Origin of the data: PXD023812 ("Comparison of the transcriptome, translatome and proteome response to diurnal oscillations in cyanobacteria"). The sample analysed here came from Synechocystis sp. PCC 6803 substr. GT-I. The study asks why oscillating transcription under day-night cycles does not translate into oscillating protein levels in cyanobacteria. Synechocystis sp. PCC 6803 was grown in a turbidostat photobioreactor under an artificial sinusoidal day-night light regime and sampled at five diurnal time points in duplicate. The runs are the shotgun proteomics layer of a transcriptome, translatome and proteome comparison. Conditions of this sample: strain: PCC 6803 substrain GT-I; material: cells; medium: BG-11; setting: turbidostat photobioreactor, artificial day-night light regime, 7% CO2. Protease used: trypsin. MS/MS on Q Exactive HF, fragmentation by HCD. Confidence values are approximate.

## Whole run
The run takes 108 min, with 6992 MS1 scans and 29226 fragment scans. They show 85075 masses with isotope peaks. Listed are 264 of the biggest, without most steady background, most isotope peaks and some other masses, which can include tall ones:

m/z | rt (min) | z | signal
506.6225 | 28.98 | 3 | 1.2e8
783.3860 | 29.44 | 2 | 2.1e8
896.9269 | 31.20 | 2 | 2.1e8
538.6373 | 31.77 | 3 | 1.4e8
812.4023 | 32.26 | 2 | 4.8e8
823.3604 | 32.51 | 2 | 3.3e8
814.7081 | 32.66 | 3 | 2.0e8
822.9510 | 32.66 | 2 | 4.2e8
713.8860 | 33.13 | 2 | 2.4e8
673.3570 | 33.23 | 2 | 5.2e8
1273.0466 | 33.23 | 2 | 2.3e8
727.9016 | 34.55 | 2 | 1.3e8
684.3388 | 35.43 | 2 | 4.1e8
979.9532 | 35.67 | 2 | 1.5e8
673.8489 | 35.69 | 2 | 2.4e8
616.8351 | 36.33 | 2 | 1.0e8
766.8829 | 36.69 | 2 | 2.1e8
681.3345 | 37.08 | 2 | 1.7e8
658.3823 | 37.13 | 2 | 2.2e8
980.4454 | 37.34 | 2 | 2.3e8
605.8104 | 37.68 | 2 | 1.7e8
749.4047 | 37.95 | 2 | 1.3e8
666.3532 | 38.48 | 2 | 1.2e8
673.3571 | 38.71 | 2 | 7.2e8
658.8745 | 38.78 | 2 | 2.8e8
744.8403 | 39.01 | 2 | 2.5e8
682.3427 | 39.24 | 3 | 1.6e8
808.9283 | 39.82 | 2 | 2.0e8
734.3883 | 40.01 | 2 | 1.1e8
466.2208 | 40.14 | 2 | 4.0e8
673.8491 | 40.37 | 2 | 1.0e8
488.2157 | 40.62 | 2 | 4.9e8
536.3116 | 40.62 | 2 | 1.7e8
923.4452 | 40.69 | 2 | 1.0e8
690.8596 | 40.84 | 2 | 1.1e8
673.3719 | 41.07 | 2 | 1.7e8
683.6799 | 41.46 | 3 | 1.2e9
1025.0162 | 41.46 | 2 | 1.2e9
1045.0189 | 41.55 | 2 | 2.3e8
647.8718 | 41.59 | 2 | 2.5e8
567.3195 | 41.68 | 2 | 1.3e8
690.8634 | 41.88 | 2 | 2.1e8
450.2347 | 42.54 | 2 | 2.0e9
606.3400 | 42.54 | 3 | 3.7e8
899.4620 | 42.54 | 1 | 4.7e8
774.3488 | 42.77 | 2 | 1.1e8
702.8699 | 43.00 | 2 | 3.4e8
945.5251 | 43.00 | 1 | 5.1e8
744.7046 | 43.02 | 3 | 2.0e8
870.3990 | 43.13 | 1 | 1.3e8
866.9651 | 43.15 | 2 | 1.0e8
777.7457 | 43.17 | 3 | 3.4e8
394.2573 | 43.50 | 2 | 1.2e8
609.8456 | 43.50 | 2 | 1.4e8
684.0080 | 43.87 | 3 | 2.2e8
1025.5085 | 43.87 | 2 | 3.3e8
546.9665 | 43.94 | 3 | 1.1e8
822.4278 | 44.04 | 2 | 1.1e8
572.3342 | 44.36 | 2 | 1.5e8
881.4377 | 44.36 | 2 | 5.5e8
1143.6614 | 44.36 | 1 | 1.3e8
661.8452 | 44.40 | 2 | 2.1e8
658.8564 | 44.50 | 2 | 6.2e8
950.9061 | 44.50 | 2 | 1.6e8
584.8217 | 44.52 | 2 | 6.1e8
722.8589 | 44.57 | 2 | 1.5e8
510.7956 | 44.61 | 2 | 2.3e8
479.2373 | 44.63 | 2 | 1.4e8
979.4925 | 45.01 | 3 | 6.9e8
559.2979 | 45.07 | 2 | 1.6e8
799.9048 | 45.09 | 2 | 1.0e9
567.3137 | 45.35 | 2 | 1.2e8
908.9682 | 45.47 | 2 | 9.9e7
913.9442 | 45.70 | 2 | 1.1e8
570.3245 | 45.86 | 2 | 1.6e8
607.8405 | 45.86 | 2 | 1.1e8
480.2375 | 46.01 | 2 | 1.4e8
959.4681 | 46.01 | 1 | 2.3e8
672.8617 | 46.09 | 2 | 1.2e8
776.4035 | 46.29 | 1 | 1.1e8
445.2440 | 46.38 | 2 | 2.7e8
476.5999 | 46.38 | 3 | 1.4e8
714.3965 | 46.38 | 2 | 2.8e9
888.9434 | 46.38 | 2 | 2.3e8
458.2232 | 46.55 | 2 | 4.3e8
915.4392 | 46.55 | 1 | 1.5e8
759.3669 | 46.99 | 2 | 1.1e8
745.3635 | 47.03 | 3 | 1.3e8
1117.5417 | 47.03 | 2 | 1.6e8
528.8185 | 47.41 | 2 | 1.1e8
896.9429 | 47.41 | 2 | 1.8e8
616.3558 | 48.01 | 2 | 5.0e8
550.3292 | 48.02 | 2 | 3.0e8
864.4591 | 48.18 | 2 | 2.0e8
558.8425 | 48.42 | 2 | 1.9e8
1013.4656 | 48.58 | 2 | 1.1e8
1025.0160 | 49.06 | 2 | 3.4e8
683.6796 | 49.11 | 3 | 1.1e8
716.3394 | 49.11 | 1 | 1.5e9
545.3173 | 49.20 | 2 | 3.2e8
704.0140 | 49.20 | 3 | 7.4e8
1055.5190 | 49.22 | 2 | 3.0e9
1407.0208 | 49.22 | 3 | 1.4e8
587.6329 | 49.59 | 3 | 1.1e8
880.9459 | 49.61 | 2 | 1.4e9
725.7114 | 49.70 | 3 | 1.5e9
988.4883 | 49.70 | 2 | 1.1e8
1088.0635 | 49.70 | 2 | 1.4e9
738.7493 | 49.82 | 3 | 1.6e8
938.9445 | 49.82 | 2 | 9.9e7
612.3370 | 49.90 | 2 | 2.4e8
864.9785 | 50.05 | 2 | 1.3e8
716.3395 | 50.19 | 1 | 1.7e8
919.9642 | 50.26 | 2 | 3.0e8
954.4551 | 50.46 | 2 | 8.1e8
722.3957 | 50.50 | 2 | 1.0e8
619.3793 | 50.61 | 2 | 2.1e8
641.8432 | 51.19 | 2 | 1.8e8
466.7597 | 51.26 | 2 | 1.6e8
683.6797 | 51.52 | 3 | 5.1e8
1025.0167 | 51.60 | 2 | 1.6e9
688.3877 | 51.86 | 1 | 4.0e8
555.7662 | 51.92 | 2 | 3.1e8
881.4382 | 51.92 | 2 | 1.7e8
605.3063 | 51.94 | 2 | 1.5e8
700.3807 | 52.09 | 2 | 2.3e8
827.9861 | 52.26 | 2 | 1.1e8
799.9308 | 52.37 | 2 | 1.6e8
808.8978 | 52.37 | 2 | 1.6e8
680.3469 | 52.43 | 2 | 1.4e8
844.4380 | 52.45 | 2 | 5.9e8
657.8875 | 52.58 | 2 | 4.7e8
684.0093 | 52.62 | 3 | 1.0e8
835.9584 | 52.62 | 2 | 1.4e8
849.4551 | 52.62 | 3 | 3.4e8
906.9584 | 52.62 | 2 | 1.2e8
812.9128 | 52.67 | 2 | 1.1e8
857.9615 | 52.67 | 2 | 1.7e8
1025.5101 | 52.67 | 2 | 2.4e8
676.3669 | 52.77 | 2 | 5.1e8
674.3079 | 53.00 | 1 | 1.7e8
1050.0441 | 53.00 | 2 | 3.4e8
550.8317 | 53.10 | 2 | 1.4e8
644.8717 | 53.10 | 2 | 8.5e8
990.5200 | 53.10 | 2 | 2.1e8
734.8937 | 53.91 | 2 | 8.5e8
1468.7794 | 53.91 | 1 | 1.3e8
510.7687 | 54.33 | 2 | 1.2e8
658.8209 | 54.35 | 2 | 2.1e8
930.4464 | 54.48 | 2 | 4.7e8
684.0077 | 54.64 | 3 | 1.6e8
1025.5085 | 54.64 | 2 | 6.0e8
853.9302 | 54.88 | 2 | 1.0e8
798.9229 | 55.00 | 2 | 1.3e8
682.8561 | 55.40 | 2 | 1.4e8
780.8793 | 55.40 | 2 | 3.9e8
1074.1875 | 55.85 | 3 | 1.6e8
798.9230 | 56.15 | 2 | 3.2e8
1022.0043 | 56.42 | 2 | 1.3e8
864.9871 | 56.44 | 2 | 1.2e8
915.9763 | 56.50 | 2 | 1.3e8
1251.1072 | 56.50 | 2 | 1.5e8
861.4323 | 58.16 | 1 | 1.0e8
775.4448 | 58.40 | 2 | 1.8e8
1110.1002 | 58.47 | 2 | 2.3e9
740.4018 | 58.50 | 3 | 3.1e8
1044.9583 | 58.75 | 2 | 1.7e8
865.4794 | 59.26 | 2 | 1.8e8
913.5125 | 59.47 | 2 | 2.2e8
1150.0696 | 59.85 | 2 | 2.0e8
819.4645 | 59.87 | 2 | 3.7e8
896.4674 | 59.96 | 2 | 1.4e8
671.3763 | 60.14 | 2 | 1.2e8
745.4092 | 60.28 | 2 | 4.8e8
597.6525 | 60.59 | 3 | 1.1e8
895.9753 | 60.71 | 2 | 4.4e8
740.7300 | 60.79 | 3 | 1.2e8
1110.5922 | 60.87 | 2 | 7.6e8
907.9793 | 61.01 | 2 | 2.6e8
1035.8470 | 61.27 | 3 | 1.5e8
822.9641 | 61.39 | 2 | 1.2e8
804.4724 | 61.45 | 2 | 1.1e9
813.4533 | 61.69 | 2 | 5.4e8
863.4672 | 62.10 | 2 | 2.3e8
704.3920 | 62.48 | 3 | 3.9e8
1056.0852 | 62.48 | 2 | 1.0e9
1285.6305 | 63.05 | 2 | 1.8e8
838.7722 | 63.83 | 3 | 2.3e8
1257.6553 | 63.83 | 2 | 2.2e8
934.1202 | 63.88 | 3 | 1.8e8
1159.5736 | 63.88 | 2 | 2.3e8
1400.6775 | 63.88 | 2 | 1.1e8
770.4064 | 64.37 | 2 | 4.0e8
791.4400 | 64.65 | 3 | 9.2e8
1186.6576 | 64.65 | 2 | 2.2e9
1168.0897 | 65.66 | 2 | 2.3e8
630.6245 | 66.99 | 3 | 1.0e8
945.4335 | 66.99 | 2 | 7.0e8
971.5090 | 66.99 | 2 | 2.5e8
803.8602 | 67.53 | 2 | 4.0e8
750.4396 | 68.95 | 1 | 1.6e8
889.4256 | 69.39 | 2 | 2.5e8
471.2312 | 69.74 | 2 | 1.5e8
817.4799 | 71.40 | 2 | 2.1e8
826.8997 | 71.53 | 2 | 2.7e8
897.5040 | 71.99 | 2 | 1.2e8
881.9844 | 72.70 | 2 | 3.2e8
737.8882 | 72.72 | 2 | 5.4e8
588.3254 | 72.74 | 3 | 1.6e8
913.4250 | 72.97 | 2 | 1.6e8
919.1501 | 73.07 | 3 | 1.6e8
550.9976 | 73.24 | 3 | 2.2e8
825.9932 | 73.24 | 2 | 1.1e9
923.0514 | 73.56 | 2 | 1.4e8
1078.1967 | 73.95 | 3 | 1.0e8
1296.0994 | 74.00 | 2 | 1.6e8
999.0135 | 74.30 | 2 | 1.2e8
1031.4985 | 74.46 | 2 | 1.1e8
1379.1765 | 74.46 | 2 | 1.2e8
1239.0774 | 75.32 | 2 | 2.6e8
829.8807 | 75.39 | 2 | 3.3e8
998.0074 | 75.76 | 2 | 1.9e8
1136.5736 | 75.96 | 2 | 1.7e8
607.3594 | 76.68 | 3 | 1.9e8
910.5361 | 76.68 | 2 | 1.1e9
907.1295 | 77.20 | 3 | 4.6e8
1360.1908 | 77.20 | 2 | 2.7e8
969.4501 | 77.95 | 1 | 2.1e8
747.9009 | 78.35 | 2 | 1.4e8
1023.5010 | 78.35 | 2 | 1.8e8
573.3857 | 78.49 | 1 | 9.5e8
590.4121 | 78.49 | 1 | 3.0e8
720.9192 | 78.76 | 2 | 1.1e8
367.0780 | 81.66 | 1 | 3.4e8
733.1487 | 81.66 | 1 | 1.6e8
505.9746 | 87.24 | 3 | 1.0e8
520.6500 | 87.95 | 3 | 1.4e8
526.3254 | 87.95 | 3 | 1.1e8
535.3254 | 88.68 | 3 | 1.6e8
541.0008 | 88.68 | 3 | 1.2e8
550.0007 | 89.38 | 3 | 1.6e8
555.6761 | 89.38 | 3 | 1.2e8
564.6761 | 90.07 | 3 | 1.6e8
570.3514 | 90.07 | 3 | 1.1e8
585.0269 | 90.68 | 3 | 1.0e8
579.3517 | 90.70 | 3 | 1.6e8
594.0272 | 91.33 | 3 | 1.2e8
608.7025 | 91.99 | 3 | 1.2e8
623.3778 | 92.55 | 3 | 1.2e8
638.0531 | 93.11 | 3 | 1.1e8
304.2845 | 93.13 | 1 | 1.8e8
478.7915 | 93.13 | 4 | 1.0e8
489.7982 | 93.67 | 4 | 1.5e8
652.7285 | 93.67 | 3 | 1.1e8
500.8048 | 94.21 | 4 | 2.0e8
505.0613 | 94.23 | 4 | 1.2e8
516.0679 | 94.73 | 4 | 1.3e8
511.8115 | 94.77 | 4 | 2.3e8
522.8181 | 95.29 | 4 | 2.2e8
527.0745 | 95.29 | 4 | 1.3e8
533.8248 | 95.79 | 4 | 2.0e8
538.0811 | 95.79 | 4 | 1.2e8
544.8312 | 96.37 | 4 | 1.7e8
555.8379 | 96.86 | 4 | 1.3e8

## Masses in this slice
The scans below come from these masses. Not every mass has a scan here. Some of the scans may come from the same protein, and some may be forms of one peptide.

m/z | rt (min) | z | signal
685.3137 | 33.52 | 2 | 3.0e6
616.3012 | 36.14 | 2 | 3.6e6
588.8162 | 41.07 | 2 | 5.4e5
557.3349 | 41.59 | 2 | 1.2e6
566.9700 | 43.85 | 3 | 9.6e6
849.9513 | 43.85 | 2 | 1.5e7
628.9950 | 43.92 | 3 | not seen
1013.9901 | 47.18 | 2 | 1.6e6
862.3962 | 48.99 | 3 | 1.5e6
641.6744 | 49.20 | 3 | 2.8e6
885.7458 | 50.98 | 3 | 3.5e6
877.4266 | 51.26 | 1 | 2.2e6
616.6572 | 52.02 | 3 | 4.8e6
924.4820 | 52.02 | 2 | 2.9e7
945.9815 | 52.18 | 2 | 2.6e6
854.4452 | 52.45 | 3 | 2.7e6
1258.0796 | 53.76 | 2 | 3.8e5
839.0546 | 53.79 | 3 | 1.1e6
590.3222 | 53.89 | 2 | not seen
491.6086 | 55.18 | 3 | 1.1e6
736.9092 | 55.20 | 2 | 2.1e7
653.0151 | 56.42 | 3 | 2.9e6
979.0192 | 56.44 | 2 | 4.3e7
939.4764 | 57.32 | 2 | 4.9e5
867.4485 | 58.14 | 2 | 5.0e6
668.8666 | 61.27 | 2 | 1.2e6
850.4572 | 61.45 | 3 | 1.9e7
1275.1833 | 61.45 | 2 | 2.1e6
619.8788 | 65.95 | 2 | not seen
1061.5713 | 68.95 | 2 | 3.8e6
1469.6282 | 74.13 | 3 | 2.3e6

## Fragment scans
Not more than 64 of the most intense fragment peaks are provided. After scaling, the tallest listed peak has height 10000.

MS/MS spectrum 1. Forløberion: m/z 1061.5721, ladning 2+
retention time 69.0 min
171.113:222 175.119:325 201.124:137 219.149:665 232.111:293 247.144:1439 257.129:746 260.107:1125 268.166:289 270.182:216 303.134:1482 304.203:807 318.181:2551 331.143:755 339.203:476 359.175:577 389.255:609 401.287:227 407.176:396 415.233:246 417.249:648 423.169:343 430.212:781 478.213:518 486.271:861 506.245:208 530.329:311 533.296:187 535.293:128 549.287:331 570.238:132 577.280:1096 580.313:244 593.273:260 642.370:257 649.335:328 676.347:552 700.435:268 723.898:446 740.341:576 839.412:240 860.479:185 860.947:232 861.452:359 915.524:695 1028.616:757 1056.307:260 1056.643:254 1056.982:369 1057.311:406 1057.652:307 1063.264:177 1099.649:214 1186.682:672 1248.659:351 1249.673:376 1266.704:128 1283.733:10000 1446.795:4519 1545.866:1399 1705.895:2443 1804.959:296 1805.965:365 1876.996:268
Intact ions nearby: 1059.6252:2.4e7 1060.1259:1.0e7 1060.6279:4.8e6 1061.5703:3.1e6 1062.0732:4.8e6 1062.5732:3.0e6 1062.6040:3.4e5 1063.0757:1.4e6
Fragment matches: internal-VA 171.113; y1+ 175.119; internal-LS 201.124; a2+ 219.149; internal-VC[+57.0215]-CO 232.111; b2+ 247.144; internal-VC[+57.0215] 260.107; internal-VAV 270.182; b3+ 318.181; internal-AVC[+57.0215] 331.143; internal-VC[+57.0215]V 359.175; a4+ 389.255; y3+ 401.287; b4+ 417.249; internal-C[+57.0215]VY 423.169; internal-VAVC[+57.0215] 430.212; y4+ 530.329; a5+ 549.287; b5+ 577.280; y12++ 642.370; b6+ 676.347; y6+ 700.435; y13++ 723.898; b7+ 839.412; y8+ 915.524; y9+ 1028.616; y10+ 1099.649; y11+ 1186.682; y12-NH3+ 1266.704; y12+ 1283.733; y13+ 1446.795; y14+ 1545.866; y15+ 1705.895; y16+ 1804.959; y16+ iso1 1805.965
Putative peptide: FVAVC[+57.0215]VYPSALSQAVELLR - very strong, 99%
Source protein: Deoxyribose-phosphate aldolase (deoC, P73618)

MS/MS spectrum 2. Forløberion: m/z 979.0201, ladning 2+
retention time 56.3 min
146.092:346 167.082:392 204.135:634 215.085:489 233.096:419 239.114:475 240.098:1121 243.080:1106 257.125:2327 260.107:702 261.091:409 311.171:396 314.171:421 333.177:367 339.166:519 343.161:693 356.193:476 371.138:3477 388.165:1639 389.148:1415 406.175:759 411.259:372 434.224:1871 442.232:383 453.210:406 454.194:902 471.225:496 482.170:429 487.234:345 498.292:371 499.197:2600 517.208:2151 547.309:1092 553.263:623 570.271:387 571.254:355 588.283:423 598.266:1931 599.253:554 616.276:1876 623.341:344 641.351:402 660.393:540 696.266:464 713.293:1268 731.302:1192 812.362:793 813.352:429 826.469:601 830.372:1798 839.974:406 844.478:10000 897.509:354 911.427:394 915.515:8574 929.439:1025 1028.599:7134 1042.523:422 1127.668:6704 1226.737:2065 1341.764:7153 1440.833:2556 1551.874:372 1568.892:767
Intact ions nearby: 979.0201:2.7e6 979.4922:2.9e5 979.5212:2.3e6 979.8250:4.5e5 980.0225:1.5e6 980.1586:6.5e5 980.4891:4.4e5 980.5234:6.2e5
Fragment matches: y2+ 204.135; a2+ 233.096; b2-H2O+ 243.080; internal-QQ 257.125; internal-MQ 260.107; b2+ 261.091; internal-VDV 314.171; y3+ 333.177; internal-QVD 343.161; internal-QQV 356.193; b3-H2O+ 371.138; internal-MQQ 388.165; b3+ 389.148; internal-PSLL 411.259; y4+ 434.224; internal-QVDV 442.232; internal-MQQV 487.234; b4-H2O+ 499.197; b4+ 517.208; y5+ 547.309; a5+ 588.283; b5-H2O+ 598.266; b5-NH3+ 599.253; b5+ 616.276; internal-PSLLTE 641.351; y6+ 660.393; b6-H2O+ 713.293; b6+ 731.302; b7-H2O+ 812.362; b7-NH3+ 813.352; y8-H2O+ 826.469; b7+ 830.372; y16-H2O++ 839.974; y8+ 844.478; y9-H2O+ 897.509; b8-H2O+ 911.427; y9+ 915.515; b8+ 929.439; y10+ 1028.599; b9+ 1042.523; y11+ 1127.668; y12+ 1226.737; y13+ 1341.764; y14+ 1440.833; y15-NH3+ 1551.874; y15+ 1568.892
Putative peptide: EMQQVDVVIAPSLLTEGK - very strong, 99%
Source protein: IMP dehydrogenase subunit (guaB, P73853)

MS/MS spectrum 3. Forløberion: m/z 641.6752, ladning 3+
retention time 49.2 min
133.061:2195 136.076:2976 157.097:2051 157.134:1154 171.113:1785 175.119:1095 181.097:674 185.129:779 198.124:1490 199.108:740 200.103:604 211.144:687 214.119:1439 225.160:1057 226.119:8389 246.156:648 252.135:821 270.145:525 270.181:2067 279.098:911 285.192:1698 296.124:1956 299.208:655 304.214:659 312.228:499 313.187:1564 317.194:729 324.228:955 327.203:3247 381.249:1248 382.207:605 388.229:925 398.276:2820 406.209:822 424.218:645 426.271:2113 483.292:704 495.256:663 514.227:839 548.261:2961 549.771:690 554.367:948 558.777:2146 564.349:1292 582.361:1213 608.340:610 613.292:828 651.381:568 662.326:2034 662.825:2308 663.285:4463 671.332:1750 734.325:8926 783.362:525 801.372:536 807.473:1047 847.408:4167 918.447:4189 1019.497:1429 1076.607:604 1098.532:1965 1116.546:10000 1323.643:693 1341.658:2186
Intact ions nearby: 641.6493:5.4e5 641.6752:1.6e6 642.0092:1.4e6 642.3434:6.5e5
Fragment matches: b2+ 157.097; internal-AI-CO 157.134; internal-LG 171.113; y1+ 175.119; internal-PT-H2O 181.097; internal-AI 185.129; internal-PQ-CO 198.124; internal-PT 199.108; internal-GVG 214.119; internal-PQ 226.119; y2+ 246.156; internal-PTA-H2O 252.135; internal-PTA 270.145; b3+ 270.181; a4+ 299.208; internal-GVGV 313.187; y3+ 317.194; b4+ 327.203; internal-GVPQ 382.207; y4+ 388.229; a5+ 398.276; internal-PQPT 424.218; b5+ 426.271; b6+ 483.292; internal-PQPTA 495.256; y5+ 548.261; y11-H2O++ 549.771; a7+ 554.367; y11++ 558.777; b7-H2O+ 564.349; b7+ 582.361; internal-PQPTAI 608.340; y13-H2O++ 662.326; y13-NH3++ 662.825; y6+ 663.285; y13++ 671.332; y7+ 734.325; b9+ 807.473; y8+ 847.408; y9+ 918.447; y10+ 1019.497; b12+ 1076.607; y11-H2O+ 1098.532; y11+ 1116.546; y13-H2O+ 1323.643; y13+ 1341.658
Putative peptide: GVLGVGVPQPTAIADC[+57.0215]AAAR - very strong, 99%
Source protein: IMP dehydrogenase subunit (guaB, P73853)

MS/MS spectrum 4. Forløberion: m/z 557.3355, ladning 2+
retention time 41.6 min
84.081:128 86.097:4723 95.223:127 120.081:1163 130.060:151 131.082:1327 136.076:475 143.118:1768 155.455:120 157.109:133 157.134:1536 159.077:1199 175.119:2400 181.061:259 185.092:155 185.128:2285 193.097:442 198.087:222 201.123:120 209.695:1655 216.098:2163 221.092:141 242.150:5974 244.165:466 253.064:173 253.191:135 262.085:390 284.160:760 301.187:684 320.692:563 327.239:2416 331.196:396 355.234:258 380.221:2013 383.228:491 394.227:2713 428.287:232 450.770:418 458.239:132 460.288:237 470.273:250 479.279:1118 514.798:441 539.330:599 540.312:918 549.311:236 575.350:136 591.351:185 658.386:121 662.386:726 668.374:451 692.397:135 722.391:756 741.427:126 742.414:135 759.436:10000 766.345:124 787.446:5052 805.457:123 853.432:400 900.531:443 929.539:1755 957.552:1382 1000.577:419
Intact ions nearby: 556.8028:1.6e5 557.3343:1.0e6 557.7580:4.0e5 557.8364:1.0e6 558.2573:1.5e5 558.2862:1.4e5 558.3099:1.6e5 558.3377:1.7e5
Fragment matches: imm L/I 86.097; y1-H2O+ 157.109; a2+ 157.134; y1+ 175.119; internal-PS 185.092; b2+ 185.128; b3+ 242.150; a4+ 327.239; b4+ 355.234; y7++ 380.221; y5+ 575.350; y6+ 662.386; y7-H2O+ 741.427; y7-NH3+ 742.414; y7+ 759.436; y9+ 929.539; y10+ 1000.577
Putative peptide: LAGLPSSVITR - very strong, 99%
Source protein: DNA mismatch repair protein MutS (mutS, P73769)

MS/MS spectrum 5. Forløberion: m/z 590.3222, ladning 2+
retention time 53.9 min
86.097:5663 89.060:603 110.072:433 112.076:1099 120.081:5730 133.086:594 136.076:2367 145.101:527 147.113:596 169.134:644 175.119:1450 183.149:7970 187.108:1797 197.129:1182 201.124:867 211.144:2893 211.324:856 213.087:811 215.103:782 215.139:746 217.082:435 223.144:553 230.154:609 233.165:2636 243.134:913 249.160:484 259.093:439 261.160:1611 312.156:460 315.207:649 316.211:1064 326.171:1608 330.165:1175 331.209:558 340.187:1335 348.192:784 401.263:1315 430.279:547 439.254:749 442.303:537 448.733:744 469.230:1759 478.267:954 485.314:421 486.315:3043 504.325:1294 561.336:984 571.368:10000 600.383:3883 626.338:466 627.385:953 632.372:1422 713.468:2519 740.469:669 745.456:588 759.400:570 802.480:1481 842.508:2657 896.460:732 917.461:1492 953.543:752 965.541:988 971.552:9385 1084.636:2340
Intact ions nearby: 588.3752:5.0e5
Fragment matches: imm L/I 86.097; imm Y 136.076; y1+ 175.119; a2+ 187.108; b2+ 215.103; y5+ 561.336; y6+ 632.372; y7+ 745.456; y8+ 802.480; y9+ 965.541
Putative peptide: DVYGLASSLVR - very strong, 99%
Source protein: DNA mismatch repair protein MutS (mutS, P73769)

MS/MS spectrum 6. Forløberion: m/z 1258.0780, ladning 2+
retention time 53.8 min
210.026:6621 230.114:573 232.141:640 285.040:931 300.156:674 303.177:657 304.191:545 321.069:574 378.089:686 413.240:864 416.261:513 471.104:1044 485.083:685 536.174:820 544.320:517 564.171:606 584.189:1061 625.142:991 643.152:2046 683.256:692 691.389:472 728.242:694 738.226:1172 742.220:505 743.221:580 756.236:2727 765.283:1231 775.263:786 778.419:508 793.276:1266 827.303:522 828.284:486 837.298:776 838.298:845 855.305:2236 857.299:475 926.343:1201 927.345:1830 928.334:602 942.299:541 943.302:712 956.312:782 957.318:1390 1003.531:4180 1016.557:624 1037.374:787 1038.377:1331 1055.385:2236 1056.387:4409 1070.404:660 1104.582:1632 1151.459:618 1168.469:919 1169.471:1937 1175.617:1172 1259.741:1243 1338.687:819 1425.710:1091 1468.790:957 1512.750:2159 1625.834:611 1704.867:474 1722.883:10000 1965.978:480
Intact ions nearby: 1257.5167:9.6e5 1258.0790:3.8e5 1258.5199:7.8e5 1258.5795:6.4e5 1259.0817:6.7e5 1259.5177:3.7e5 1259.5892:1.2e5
Fragment matches: b2+ 230.114; y2+ 232.141; y3+ 303.177; internal-C[+57.0215]C[+57.0215]G 378.089; y4+ 416.261; y5+ 544.320; internal-C[+57.0215]C[+57.0215]GW 564.171; y6+ 691.389; a6+ 765.283; b6-H2O+ 775.263; y7+ 778.419; b6+ 793.276; y9+ 1003.531; y10+ 1104.582; y11+ 1175.617; y12+ 1338.687; y13+ 1425.710; y14+ 1512.750; y15+ 1625.834; y16-H2O+ 1704.867; y16+ 1722.883; y18+ 1965.978
Putative peptide: TQC[+57.0215]C[+57.0215]GWPISSYATPQSFQLAGR - very strong, 99%
Source protein: Heterodisulfide reductase subunit B (hdrB, Q55771)

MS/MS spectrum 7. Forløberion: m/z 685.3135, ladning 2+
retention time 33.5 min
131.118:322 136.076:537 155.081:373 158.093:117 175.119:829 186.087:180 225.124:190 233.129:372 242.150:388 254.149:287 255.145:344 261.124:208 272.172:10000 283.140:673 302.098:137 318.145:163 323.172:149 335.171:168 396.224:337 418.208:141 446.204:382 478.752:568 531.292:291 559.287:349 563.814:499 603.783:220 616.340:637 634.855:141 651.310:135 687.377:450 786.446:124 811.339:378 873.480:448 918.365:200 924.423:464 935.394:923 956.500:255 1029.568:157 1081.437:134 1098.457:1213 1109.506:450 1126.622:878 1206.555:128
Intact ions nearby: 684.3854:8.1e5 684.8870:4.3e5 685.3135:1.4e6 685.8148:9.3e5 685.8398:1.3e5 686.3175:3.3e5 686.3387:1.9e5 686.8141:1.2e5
Fragment matches: imm Y 136.076; internal-PG 155.081; y1-NH3+ 158.093; y1+ 175.119; internal-GQ 186.087; a2+ 233.129; y2-NH3+ 255.145; b2+ 261.124; y2+ 272.172; internal-PGQ 283.140; b3+ 318.145; a4+ 418.208; b4+ 446.204; a5+ 531.292; b5+ 559.287; y10++ 603.783; y5+ 651.310; y6+ 811.339; y7+ 924.423; b9-NH3+ 1081.437; b9+ 1098.457; y9+ 1109.506; y10+ 1206.555
Putative peptide: YPGQLC[+57.0215]TYDPR - very strong, 99%
Source protein: Putative diflavin flavoprotein A 3 (dfa3, P74373)
Likely interfering peptide: IQPGVSVAPGSSIR [z=2] - b2+ 242.150; b4+ 396.224; y6+ 616.340; y7+ 687.377; y8+ 786.446; y9+ 873.480; y11+ 1029.568; y12+ 1126.622

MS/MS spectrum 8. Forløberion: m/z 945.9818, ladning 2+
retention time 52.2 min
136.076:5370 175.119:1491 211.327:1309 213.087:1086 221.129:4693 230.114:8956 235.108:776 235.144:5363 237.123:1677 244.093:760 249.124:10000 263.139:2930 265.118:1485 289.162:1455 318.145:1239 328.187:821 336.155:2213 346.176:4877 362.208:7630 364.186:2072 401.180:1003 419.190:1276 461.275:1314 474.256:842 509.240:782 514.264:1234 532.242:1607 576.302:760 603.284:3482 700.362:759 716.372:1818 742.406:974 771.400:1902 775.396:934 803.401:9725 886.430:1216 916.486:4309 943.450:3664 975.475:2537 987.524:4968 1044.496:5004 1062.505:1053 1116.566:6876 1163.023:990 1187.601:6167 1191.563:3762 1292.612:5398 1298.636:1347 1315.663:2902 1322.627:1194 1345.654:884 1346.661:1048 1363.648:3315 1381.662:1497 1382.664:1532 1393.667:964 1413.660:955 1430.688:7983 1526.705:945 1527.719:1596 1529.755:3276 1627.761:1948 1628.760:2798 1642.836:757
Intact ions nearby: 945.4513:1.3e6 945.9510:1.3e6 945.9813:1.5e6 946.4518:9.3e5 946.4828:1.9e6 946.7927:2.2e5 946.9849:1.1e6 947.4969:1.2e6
Fragment matches: y1+ 175.119; a2+ 221.129; internal-DQ 244.093; b2+ 249.124; y2+ 289.162; internal-LVD 328.187; b3+ 362.208; y3-NH3+ 401.180; b4+ 461.275; b5+ 576.302; y5+ 603.284; y6+ 716.372; b7+ 775.396; y7+ 803.401; b8-H2O+ 886.430; y8+ 916.486; b9+ 975.475; y9+ 987.524; y10+ 1116.566; y11+ 1187.601; y12-NH3+ 1298.636; y12+ 1315.663; y13-NH3+ 1413.660; y13+ 1430.688; y14+ 1529.755; y15+ 1642.836
Putative peptide: TFLVDQAEAISLANENR - very strong, 99%
Source protein: Sll1390 protein (sll1390, P74145)

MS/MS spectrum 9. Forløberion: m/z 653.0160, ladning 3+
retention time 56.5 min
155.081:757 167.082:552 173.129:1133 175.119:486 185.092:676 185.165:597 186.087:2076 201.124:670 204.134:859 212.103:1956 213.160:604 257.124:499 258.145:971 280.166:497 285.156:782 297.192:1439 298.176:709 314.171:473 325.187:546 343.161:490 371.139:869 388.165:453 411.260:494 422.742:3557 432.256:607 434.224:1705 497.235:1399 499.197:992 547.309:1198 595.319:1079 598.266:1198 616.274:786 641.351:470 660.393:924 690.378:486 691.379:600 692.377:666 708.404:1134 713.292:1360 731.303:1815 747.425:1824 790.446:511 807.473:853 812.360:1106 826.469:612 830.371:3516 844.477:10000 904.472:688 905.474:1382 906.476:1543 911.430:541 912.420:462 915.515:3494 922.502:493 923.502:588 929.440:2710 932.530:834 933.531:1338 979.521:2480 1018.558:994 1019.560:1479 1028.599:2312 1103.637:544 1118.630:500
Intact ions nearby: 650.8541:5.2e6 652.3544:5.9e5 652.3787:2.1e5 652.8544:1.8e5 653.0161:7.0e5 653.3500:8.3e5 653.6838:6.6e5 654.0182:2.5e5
Same neutral mass as scan 2, in a different charge state and at about the same time. Recurring here: scan 2's b8+, y2+, y4+, y5+, y6+, y8+, y9+ and y10+.
Fragment matches: internal-PS-H2O 167.082; internal-SL-CO 173.129; internal-PS 185.092; internal-VI-CO 185.165; internal-SL 201.124; y2+ 204.134; internal-VI 213.160; internal-QQ 257.124; internal-PSL-H2O 280.166; internal-PSL 298.176; internal-VDV 314.171; internal-QVD 343.161; b3-H2O+ 371.139; internal-MQQ 388.165; internal-PSLL 411.260; y8++ 422.742; y4+ 434.224; b4-H2O+ 499.197; y5+ 547.309; b5-H2O+ 598.266; b5+ 616.274; internal-PSLLTE 641.351; y6+ 660.393; b6-H2O+ 713.292; b6+ 731.303; y7+ 747.425; b7-H2O+ 812.360; y8-H2O+ 826.469; b7+ 830.371; y8+ 844.477; b8-H2O+ 911.430; b8-NH3+ 912.420; y9+ 915.515; b8+ 929.440; y10+ 1028.599
Putative peptide: EMQQVDVVIAPSLLTEGK - very strong, 99%
Source protein: IMP dehydrogenase subunit (guaB, P73853)

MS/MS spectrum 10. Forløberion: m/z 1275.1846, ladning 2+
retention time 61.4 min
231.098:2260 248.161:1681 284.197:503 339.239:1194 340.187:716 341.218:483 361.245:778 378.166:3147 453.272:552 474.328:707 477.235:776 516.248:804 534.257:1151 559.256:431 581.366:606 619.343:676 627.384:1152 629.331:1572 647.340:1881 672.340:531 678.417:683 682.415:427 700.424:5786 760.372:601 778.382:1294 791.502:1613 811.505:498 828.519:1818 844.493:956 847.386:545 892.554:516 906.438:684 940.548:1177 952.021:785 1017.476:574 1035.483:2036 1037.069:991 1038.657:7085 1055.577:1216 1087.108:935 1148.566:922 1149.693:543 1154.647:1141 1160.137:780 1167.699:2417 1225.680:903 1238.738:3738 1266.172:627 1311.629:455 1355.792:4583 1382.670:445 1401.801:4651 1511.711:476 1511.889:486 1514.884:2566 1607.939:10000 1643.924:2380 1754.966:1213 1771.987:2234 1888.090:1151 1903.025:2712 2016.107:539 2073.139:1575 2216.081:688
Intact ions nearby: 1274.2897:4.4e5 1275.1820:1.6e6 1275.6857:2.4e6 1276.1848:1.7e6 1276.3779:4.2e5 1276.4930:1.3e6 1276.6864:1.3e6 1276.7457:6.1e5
Fragment matches: b2+ 231.098; y2+ 248.161; internal-PIK 339.239; internal-EPI 340.187; y3+ 361.245; b3+ 378.166; internal-PELI 453.272; y4+ 474.328; b4+ 477.235; b5-H2O+ 516.248; b5+ 534.257; a6+ 619.343; b6-H2O+ 629.331; b6+ 647.340; internal-PIKPEL 678.417; y6-H2O+ 682.415; y6+ 700.424; b7-H2O+ 760.372; b7+ 778.382; y7+ 828.519; b8+ 906.438; y16++ 952.021; b9-H2O+ 1017.476; b9+ 1035.483; y18++ 1037.069; y9+ 1038.657; b10+ 1148.566; y10-H2O+ 1149.693; y20++ 1160.137; y10+ 1167.699; y11+ 1238.738; p-H2O++ 1266.172; b11+ 1311.629; b12+ 1382.670; y12+ 1401.801; b13+ 1511.711; y13+ 1514.884; y14+ 1643.924; y15-NH3+ 1754.966; y15+ 1771.987; y16+ 1903.025; y17+ 2016.107; y18+ 2073.139
Putative peptide: TEFVGLMQELYAEPIKPELITK - very strong, 99%
Source protein: IMP dehydrogenase subunit (guaB, P73853)

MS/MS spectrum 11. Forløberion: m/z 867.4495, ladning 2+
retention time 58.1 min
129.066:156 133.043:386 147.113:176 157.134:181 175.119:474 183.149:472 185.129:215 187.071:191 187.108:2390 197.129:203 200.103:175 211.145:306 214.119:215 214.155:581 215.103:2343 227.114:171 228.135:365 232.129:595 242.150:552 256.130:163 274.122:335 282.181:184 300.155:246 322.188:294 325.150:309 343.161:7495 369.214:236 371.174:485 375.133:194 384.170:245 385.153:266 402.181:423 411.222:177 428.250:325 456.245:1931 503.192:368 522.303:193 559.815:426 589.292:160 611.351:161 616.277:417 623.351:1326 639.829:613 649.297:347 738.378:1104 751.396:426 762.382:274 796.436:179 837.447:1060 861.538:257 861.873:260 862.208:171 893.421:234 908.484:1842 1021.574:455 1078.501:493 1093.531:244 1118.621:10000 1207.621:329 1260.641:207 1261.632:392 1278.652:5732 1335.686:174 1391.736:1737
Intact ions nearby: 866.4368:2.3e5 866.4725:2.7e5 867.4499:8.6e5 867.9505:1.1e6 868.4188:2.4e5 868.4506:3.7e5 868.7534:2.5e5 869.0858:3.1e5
Fragment matches: imm C(cam) 133.043; y1+ 175.119; internal-PI-CO 183.149; a2+ 187.108; internal-PI 211.145; internal-QI-CO 214.155; b2+ 215.103; internal-VQ 228.135; internal-QI 242.150; internal-IC[+57.0215] 274.122; internal-PIA 282.181; y2+ 322.188; b3-H2O+ 325.150; b3+ 343.161; internal-IC[+57.0215]P 371.174; internal-QIC[+57.0215] 402.181; a4+ 428.250; b4+ 456.245; y4+ 522.303; y10++ 559.815; b5+ 616.277; y5+ 623.351; y11++ 639.829; y6+ 738.378; y13-H2O++ 751.396; y7+ 837.447; y8+ 908.484; y9+ 1021.574; b10-H2O+ 1093.531; y10+ 1118.621; y11-H2O+ 1260.641; y11-NH3+ 1261.632; y11+ 1278.652; y12+ 1391.736
Putative peptide: DVQIC[+57.0215]PIAVDTTVFR - very strong, 99%
Source protein: Putative diflavin flavoprotein A 3 (dfa3, P74373)
Likely interfering peptide: AIAQVGAISAGNDEEVGQMIANAMDK [z=3] - y1+ 147.113; b2+ 185.129; b7+ 611.351; y6+ 649.297; y7+ 762.382; y8+ 893.421; y10+ 1078.501

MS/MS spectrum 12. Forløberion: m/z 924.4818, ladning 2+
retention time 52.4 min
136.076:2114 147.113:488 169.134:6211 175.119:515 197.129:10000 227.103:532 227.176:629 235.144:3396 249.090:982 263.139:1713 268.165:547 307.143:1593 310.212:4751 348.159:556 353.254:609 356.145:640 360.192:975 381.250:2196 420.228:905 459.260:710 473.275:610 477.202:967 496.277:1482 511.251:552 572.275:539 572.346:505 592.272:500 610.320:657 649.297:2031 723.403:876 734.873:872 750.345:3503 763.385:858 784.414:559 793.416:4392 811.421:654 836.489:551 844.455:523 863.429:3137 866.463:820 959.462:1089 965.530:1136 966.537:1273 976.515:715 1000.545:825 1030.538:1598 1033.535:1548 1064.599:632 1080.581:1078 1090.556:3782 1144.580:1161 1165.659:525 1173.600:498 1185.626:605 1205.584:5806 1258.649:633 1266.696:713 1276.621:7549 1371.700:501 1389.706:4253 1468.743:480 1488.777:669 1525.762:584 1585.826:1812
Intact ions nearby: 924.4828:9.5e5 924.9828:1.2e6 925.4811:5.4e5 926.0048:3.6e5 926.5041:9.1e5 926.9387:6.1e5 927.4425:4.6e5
Fragment matches: imm Y 136.076; y1+ 147.113; internal-VP-CO 169.134; internal-VP 197.129; internal-II 227.176; a2+ 235.144; b2+ 263.139; y2+ 307.143; internal-PVI 310.212; b3+ 360.192; internal-PVIA 381.250; y3+ 420.228; b4+ 459.260; internal-PVIAD 496.277; b5+ 572.346; y5+ 592.272; y6+ 649.297; y7+ 750.345; y16-H2O++ 784.414; y16++ 793.416; y8+ 863.429; y9+ 976.515; y10+ 1033.535; y11+ 1090.556; y12+ 1205.584; y13+ 1276.621; y14-H2O+ 1371.700; y14+ 1389.706; y15+ 1488.777; y16+ 1585.826
Putative peptide: YVPVIADGGIITGGDIC[+57.0215]K - very strong, 99%
Source protein: IMP dehydrogenase subunit (guaB, P73853)

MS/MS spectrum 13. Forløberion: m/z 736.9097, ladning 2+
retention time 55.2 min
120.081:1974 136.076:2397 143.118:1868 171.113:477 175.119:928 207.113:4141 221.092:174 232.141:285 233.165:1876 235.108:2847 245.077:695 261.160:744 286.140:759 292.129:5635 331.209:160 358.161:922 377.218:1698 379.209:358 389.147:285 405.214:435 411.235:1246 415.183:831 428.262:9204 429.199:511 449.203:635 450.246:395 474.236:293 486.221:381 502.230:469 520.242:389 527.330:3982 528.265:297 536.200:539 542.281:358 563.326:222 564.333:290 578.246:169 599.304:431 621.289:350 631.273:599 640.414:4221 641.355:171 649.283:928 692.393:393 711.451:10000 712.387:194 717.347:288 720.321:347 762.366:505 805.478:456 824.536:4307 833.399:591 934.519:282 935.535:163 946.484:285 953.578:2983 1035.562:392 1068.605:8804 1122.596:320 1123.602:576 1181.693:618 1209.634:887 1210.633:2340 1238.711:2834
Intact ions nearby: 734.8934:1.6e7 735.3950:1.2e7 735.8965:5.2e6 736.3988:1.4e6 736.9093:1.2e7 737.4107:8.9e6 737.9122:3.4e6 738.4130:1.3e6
Fragment matches: imm Y 136.076; internal-GI-CO 143.118; internal-GI 171.113; y1+ 175.119; a2+ 207.113; internal-YG 221.092; b2+ 235.108; internal-DE 245.077; internal-GID 286.140; b3+ 292.129; y3+ 331.209; internal-IDE 358.161; a4+ 377.218; b4+ 405.214; y4-NH3+ 411.235; internal-GIDE 415.183; y4+ 428.262; internal-DEIA 429.199; internal-YGID 449.203; b5-H2O+ 502.230; b5+ 520.242; y5+ 527.330; a6+ 621.289; b6-H2O+ 631.273; y6+ 640.414; b6+ 649.283; y7+ 711.451; b7+ 762.366; y8+ 824.536; b8+ 833.399; b9+ 946.484; y9+ 953.578; y10+ 1068.605; y11+ 1181.693; y12+ 1238.711
Putative peptide: AYGIDEIALVPGVR - very strong, 99%
Source protein: IMP dehydrogenase subunit (guaB, P73853)

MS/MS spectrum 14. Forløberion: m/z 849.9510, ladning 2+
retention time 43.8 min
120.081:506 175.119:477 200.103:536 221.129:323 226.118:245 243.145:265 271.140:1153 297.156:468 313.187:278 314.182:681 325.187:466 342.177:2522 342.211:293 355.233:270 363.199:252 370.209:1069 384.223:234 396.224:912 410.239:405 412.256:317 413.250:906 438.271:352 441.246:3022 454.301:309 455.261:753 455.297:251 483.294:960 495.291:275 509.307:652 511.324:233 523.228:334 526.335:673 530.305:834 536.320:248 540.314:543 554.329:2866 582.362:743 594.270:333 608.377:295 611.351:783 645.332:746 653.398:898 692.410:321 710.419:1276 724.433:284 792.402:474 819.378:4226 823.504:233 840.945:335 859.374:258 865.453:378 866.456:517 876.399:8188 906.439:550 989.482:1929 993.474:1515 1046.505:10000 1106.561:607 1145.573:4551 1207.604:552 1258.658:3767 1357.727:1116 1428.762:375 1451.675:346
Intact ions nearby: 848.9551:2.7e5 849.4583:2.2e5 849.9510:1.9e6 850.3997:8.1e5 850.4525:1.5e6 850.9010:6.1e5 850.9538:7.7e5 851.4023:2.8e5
Fragment matches: y1+ 175.119; b3+ 200.103; internal-PGA 226.118; a4+ 243.145; b4+ 271.140; internal-PGAA 297.156; internal-AAAV 313.187; a5+ 314.182; internal-GIGP 325.187; b5+ 342.177; internal-AAVL 355.233; y3+ 363.199; a6+ 413.250; b6+ 441.246; y4+ 523.228; a7+ 526.335; b7-H2O+ 536.320; b7+ 554.329; y5+ 594.270; b8+ 653.398; b9-H2O+ 692.410; b9+ 710.419; y8+ 819.378; b10+ 823.504; p-H2O++ 840.945; y9-NH3+ 859.374; y9+ 876.399; y10+ 989.482; y11+ 1046.505; y12+ 1145.573; y13+ 1258.658; y14+ 1357.727; y15+ 1428.762
Putative peptide: AGAAAVLVGIGPGAAC[+57.0215]TSR - very strong, 99%
Source protein: IMP dehydrogenase subunit (guaB, P73853)

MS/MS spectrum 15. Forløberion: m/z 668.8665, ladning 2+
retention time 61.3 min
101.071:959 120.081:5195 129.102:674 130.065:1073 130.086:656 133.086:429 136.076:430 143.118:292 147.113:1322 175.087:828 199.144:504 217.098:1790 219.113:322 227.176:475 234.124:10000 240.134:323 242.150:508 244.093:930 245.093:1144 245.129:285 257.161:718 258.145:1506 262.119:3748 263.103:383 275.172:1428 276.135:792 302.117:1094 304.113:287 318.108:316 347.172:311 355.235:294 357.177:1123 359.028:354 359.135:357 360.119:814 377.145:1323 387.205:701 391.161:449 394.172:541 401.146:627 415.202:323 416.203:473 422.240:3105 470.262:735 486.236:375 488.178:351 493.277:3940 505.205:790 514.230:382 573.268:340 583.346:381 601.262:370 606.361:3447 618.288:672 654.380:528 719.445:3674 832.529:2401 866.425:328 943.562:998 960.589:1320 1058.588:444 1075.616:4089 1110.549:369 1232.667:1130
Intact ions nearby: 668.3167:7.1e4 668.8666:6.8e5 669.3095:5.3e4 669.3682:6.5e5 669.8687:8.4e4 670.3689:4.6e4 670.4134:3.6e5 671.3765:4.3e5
Fragment matches: imm Q 101.071; imm F 120.081; y1-H2O+ 129.102; y1-NH3+ 130.086; y1+ 147.113; internal-AF 219.113; internal-LL 227.176; a2+ 234.124; internal-QL 242.150; internal-DQ 244.093; b2-NH3+ 245.093; y2-H2O+ 257.161; y2-NH3+ 258.145; b2+ 262.119; internal-FD 263.103; y2+ 275.172; internal-FQ 276.135; internal-AFQ 347.172; internal-QLL 355.235; internal-DQL 357.177; b3-H2O+ 359.135; b3-NH3+ 360.119; b3+ 377.145; internal-FDQ 391.161; y3+ 422.240; internal-DQLL 470.262; b4-NH3+ 488.178; y4+ 493.277; b4+ 505.205; b5-NH3+ 601.262; y5+ 606.361; b5+ 618.288; y6+ 719.445; y7+ 832.529; y8-NH3+ 943.562; y8+ 960.589; y9-NH3+ 1058.588; y9+ 1075.616
Putative peptide: NFDQLLLAFQK - very strong, 99%
Source protein: Mannosyltransferase B (rfbU, P72900)

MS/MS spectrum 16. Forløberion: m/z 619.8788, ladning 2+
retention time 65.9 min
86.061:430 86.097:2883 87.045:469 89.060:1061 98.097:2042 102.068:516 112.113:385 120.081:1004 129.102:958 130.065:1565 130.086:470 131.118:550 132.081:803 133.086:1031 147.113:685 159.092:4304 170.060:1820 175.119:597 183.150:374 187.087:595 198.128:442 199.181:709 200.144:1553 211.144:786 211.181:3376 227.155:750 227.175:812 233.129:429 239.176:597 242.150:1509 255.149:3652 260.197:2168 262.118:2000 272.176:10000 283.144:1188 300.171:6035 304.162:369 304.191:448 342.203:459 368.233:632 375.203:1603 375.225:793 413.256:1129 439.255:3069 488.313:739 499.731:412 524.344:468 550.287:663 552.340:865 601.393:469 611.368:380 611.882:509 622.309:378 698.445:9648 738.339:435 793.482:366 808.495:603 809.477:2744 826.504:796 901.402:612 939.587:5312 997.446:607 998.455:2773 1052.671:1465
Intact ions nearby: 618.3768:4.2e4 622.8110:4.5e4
Fragment matches: imm L/I 86.097; y1-H2O+ 129.102; y1-NH3+ 130.086; y1+ 147.113; imm W 159.092; internal-PL-CO 183.150; internal-LL-CO 199.181; internal-PL 211.144; internal-LL 227.175; internal-LQ 242.150; y2+ 260.197; a2+ 272.176; b2+ 300.171; internal-LLD 342.203; y3+ 375.225; b3+ 413.256; internal-PLLD 439.255; y4+ 488.313; internal-PLLDL 552.340; y5+ 601.393; p-NH3++ 611.368; y6+ 698.445; y7-H2O+ 808.495; y7-NH3+ 809.477; y7+ 826.504; y8+ 939.587; y9+ 1052.671
Putative peptide: WLLQPLLDLK - very strong, 99%
Source protein: DNA mismatch repair protein MutS (mutS, P73769)

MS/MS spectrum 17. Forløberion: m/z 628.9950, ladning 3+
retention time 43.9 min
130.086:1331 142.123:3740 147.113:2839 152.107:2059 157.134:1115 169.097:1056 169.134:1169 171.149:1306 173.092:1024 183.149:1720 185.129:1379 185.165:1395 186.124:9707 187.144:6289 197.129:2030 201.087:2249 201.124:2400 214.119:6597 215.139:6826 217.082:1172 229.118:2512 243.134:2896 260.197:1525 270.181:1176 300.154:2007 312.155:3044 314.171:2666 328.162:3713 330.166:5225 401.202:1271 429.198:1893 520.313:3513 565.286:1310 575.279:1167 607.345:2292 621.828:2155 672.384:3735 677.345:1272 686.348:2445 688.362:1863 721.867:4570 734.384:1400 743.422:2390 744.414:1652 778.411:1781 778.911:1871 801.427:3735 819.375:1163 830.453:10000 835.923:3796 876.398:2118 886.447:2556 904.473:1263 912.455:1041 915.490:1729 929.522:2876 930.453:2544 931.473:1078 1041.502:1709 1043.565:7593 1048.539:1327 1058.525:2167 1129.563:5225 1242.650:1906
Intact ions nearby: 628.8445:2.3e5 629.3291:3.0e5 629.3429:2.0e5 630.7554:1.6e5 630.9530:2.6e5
Fragment matches: y1-NH3+ 130.086; y1+ 147.113; internal-LA-CO 157.134; internal-AE-CO 173.092; internal-LA 185.129; a2+ 187.144; b2-H2O+ 197.129; internal-AE 201.087; internal-DL-CO 201.124; b2+ 215.139; internal-TD 217.082; internal-DL 229.118; internal-EL 243.134; y2+ 260.197; internal-DLA 300.154; b3-H2O+ 312.155; internal-LAE 314.171; b3+ 330.166; internal-TDLA 401.202; internal-DLAE 429.198; y4+ 520.313; y10++ 565.286; y5+ 607.345; y11++ 621.828; y12-H2O++ 677.345; y12++ 686.348; y13++ 721.867; y14++ 778.411; y14++ iso1 778.911; y7+ 801.427; y15++ 835.923; y16++ 886.447; y8-H2O+ 912.455; y9-NH3+ 1041.502; y9+ 1058.525; y10+ 1129.563; y11+ 1242.650
Putative peptide: LTDLAELAQEGHSPYLK - very strong, 99%
Source protein: DNA mismatch repair protein MutS (mutS, P73769)

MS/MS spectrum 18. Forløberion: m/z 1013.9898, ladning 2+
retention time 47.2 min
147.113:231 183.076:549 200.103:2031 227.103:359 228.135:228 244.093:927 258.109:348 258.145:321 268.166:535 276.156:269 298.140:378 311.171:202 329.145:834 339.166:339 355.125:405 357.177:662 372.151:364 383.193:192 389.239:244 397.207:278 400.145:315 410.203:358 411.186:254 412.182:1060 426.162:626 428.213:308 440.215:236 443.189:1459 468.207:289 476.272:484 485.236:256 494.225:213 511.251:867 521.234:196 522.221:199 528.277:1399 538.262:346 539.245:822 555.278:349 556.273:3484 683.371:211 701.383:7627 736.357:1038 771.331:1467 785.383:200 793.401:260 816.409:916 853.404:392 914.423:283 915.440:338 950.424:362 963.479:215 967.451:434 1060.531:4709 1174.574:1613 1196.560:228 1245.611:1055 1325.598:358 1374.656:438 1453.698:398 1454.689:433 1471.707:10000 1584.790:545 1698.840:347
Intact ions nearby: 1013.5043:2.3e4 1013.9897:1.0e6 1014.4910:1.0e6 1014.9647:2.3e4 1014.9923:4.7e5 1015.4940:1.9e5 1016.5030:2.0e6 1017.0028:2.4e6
Fragment matches: y1+ 147.113; b2-NH3+ 183.076; b2+ 200.103; internal-PE 227.103; internal-NL 228.135; internal-EN 244.093; internal-QE 258.109; y2-H2O+ 258.145; y2+ 276.156; internal-PEA 298.140; b3+ 329.145; internal-ENL-H2O 339.166; internal-ENL 357.177; internal-QEN 372.151; y3+ 389.239; internal-PEAN 412.182; b4-NH3+ 426.162; b4+ 443.189; y4+ 476.272; internal-QENL 485.236; a5+ 528.277; b5-H2O+ 538.262; b5-NH3+ 539.245; internal-PQSLE 555.278; b5+ 556.273; y6-H2O+ 683.371; y6+ 701.383; y13++ 736.357; y7+ 816.409; b8+ 853.404; b9-NH3+ 950.424; y8+ 963.479; b9+ 967.451; y9+ 1060.531; y10+ 1174.574; y11+ 1245.611; y12+ 1374.656; y13-H2O+ 1453.698; y13-NH3+ 1454.689; y13+ 1471.707; y14+ 1584.790; y15+ 1698.840
Putative peptide: AQENLPEANPFDPQSLEK - very strong, 99%
Source protein: Heterodisulfide reductase subunit B (hdrB, Q55771)

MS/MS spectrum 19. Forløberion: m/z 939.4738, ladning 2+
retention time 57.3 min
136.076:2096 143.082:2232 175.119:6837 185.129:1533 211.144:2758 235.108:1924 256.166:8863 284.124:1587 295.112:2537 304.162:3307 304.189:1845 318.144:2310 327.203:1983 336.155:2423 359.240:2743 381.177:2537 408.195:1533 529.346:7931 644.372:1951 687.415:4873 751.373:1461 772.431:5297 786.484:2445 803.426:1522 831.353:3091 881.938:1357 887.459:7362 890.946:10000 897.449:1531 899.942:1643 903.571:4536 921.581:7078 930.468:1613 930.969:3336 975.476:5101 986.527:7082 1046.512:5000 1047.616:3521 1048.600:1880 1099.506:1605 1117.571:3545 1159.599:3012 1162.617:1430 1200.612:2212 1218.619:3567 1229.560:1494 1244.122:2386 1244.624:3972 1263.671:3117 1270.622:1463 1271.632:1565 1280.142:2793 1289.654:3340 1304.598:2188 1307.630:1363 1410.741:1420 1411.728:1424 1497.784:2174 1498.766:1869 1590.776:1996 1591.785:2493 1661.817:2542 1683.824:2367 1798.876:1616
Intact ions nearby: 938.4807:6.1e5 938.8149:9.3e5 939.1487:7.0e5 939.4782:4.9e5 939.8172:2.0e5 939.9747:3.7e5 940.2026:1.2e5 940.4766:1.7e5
Fragment matches: y1+ 175.119; internal-PGE 284.124; internal-SFT-H2O 318.144; internal-SFT 336.155; b4+ 381.177; y4+ 529.346; y6+ 687.415; y7+ 786.484; b8+ 831.353; y16-H2O++ 881.938; y16++ 890.946; p-H2O++ 930.468; p-NH3++ 930.969; y10+ 1162.617; y11+ 1263.671; y12+ 1410.741; y15+ 1683.824
Putative peptide: PPGESFTDNFVGTLIQR - very strong, 99%
Source protein: Putative diflavin flavoprotein A 3 (dfa3, P74373)

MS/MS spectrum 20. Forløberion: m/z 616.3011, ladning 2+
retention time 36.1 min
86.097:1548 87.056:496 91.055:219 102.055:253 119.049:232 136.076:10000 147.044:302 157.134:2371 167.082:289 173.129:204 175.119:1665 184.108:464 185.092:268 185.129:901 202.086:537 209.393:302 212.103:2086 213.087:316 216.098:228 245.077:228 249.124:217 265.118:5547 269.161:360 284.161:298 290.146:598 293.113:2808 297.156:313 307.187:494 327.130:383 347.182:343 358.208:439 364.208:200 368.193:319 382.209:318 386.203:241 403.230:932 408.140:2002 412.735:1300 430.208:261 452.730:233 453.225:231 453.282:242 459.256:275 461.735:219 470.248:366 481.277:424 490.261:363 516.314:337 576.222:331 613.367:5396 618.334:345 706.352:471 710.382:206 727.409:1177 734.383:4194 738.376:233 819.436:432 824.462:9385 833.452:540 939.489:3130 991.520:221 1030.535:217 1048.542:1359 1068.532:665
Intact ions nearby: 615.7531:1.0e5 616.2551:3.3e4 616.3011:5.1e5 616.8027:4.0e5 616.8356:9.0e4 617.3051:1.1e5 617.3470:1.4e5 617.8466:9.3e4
Fragment matches: imm L/I 86.097; imm N 87.056; imm E 102.055; imm Y 136.076; y1+ 175.119; internal-PN-CO 184.108; internal-DP-CO 185.092; internal-PN 212.103; internal-DP 213.087; internal-ED 245.077; a2+ 265.118; y2+ 290.146; b2+ 293.113; y5++ 307.187; internal-DPN 327.130; y6++ 364.208; y3-NH3+ 386.203; y3+ 403.230; b3+ 408.140; y7++ 412.735; y8-NH3++ 461.735; y8++ 470.248; y4+ 516.314; y5+ 613.367; y6-NH3+ 710.382; y6+ 727.409; y7+ 824.462; y8+ 939.489; y9+ 1068.532
Putative peptide: YEDPNPILDR - very strong, 99%
Source protein: IMP dehydrogenase subunit (guaB, P73853)
Likely interfering peptide: ALGGTVPFGQASK [z=2] - b2+ 185.129; y5+ 490.261; y7+ 734.383; y8+ 833.452; y10+ 991.520; y11+ 1048.542

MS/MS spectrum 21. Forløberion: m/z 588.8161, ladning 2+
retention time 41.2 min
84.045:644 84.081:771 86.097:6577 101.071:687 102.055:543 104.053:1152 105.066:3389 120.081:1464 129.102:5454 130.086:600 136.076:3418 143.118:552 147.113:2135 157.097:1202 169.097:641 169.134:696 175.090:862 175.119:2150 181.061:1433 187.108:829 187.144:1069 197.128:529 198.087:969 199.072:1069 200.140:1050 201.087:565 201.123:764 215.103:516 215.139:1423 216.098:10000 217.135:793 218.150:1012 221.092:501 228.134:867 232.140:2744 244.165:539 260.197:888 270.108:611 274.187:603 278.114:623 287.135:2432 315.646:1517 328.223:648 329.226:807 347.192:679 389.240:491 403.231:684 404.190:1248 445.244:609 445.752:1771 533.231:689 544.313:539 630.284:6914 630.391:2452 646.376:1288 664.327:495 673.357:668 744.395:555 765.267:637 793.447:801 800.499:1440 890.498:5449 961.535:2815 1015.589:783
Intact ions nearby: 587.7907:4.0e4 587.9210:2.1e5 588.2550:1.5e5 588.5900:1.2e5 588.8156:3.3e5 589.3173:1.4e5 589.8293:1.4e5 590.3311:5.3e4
Fragment matches: imm E-H2O 84.045; imm K-NH3 84.081; imm L/I 86.097; imm Q 101.071; imm E 102.055; imm F 120.081; y1-H2O+ 129.102; y1-NH3+ 130.086; y1+ 147.113; internal-AP 169.097; b2-H2O+ 198.087; b2-NH3+ 199.072; y2-H2O+ 200.140; internal-EA 201.087; y2-NH3+ 201.123; b2+ 216.098; y2+ 218.150; b3-NH3+ 270.108; b3+ 287.135; y3+ 347.192; internal-PFSL 445.244; y8++ 445.752; internal-PFSLV 544.313; y6+ 646.376; internal-PFSLVE 673.357; y7+ 793.447; y8+ 890.498; y9+ 961.535
Putative peptide: SQAPFSLVEAK - very strong, 99%
Source protein: DNA mismatch repair protein MutS (mutS, P73769)

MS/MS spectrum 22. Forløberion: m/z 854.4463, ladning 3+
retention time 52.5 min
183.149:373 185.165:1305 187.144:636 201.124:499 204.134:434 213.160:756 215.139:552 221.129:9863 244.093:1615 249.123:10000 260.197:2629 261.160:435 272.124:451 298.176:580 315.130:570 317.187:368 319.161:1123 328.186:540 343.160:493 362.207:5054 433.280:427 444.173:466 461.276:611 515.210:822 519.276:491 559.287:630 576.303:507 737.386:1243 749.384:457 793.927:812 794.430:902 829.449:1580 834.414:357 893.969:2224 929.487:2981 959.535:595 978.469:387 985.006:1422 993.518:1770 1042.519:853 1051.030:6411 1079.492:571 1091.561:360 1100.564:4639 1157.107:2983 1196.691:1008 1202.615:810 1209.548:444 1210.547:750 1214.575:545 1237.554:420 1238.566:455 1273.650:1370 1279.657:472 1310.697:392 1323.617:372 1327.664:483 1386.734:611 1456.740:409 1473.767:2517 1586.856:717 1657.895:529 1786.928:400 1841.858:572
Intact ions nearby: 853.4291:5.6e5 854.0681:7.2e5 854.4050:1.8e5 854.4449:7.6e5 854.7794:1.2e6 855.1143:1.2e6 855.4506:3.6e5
Relative to scan 8, this peptide measures about 670.37 Da heavier. Recurring here: that scan's b2+, b3+, b4+ and b5+. Moved by the same mass: that scan's y2+ to 959.535 (y8+ here), y5+ to 1273.650 (y11+ here), y6+ to 1386.734 (y12+ here), y8+ to 1586.856 (y14+ here), y9+ to 1657.895 (y15+ here).
Fragment matches: internal-LV-CO 185.165; internal-IS 201.124; internal-LV 213.160; a2+ 221.129; internal-DQ 244.093; b2+ 249.123; y2+ 260.197; internal-FL 261.160; internal-AEA 272.124; internal-DQA 315.130; internal-LVD 328.186; internal-VDQ 343.160; b3+ 362.207; a4+ 433.280; internal-DQAE 444.173; b4+ 461.276; b5+ 576.303; y13++ 737.386; y14++ 793.927; y14++ iso1 794.430; y15++ 829.449; y16++ 893.969; y17++ 929.487; y8+ 959.535; b18-NH3++ 985.006; b18++ 993.518; y19-NH3++ 1042.519; y19++ 1051.030; y20-H2O++ 1091.561; y20++ 1100.564; y21++ 1157.107; y10+ 1202.615; y11+ 1273.650; y12+ 1386.734; b14-NH3+ 1456.740; b14+ 1473.767; y14+ 1586.856; y15+ 1657.895; y16+ 1786.928
Putative peptide: TFLVDQAEAISLANENRLNSDLK - very strong, 99%
Source protein: Sll1390 protein (sll1390, P74145)

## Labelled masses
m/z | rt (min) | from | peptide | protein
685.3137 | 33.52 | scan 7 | YPGQLC[+57.0215]TYDPR | dfa3
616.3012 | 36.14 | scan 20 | YEDPNPILDR | guaB
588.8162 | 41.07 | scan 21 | SQAPFSLVEAK | mutS
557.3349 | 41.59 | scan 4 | LAGLPSSVITR | mutS
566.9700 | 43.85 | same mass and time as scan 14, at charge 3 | AGAAAVLVGIGPGAAC[+57.0215]TSR | guaB
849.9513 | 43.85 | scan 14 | AGAAAVLVGIGPGAAC[+57.0215]TSR | guaB
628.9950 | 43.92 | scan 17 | LTDLAELAQEGHSPYLK | mutS
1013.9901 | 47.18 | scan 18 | AQENLPEANPFDPQSLEK | hdrB
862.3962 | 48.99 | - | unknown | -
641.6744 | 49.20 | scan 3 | GVLGVGVPQPTAIADC[+57.0215]AAAR | guaB
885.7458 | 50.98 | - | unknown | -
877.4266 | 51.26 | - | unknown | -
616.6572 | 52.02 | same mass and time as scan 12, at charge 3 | YVPVIADGGIITGGDIC[+57.0215]K | guaB
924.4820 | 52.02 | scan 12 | YVPVIADGGIITGGDIC[+57.0215]K | guaB
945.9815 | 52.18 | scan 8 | TFLVDQAEAISLANENR | Sll1390 protein (P74145)
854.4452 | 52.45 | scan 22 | TFLVDQAEAISLANENRLNSDLK | Sll1390 protein (P74145)
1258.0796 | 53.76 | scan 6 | TQC[+57.0215]C[+57.0215]GWPISSYATPQSFQLAGR | hdrB
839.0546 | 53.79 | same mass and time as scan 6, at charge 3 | TQC[+57.0215]C[+57.0215]GWPISSYATPQSFQLAGR | hdrB
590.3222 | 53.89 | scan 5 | DVYGLASSLVR | mutS
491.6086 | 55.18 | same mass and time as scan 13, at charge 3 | AYGIDEIALVPGVR | guaB
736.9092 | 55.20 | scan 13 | AYGIDEIALVPGVR | guaB
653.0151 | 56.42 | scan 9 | EMQQVDVVIAPSLLTEGK | guaB
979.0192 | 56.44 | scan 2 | EMQQVDVVIAPSLLTEGK | guaB
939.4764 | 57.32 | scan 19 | PPGESFTDNFVGTLIQR | dfa3
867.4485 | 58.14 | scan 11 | DVQIC[+57.0215]PIAVDTTVFR | dfa3
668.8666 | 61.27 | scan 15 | NFDQLLLAFQK | rfbU
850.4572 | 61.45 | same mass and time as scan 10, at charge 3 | TEFVGLMQELYAEPIKPELITK | guaB
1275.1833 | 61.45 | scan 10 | TEFVGLMQELYAEPIKPELITK | guaB
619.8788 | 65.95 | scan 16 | WLLQPLLDLK | mutS
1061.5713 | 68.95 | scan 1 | FVAVC[+57.0215]VYPSALSQAVELLR | deoC
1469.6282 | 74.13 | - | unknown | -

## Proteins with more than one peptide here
- Scans 2, 3, 9, 10, 12, 13, 14 and 20: 7 peptides of IMP dehydrogenase subunit (guaB, P73853). These scans cover residues 14-27, 84-93, 100-121, 207-245, 255-272 and 358-375 of its 387 residues.
- Scans 4, 5, 16, 17 and 21: 5 peptides of DNA mismatch repair protein MutS (mutS, P73769). These scans cover residues 233-243, 344-353, 401-428 and 820-830 of its 878 residues.
- Scans 6 and 18: 2 peptides of Heterodisulfide reductase subunit B (hdrB, Q55771). These scans cover residues 167-184 and 200-221 of its 301 residues.
- Scans 7, 11 and 19: 3 peptides of Putative diflavin flavoprotein A 3 (dfa3, P74373). These scans cover residues 29-43, 79-95 and 179-189 of its 597 residues.
- Scans 8 and 22: 2 peptides of Sll1390 protein (sll1390, P74145). These scans cover residues 61-83 of its 249 residues.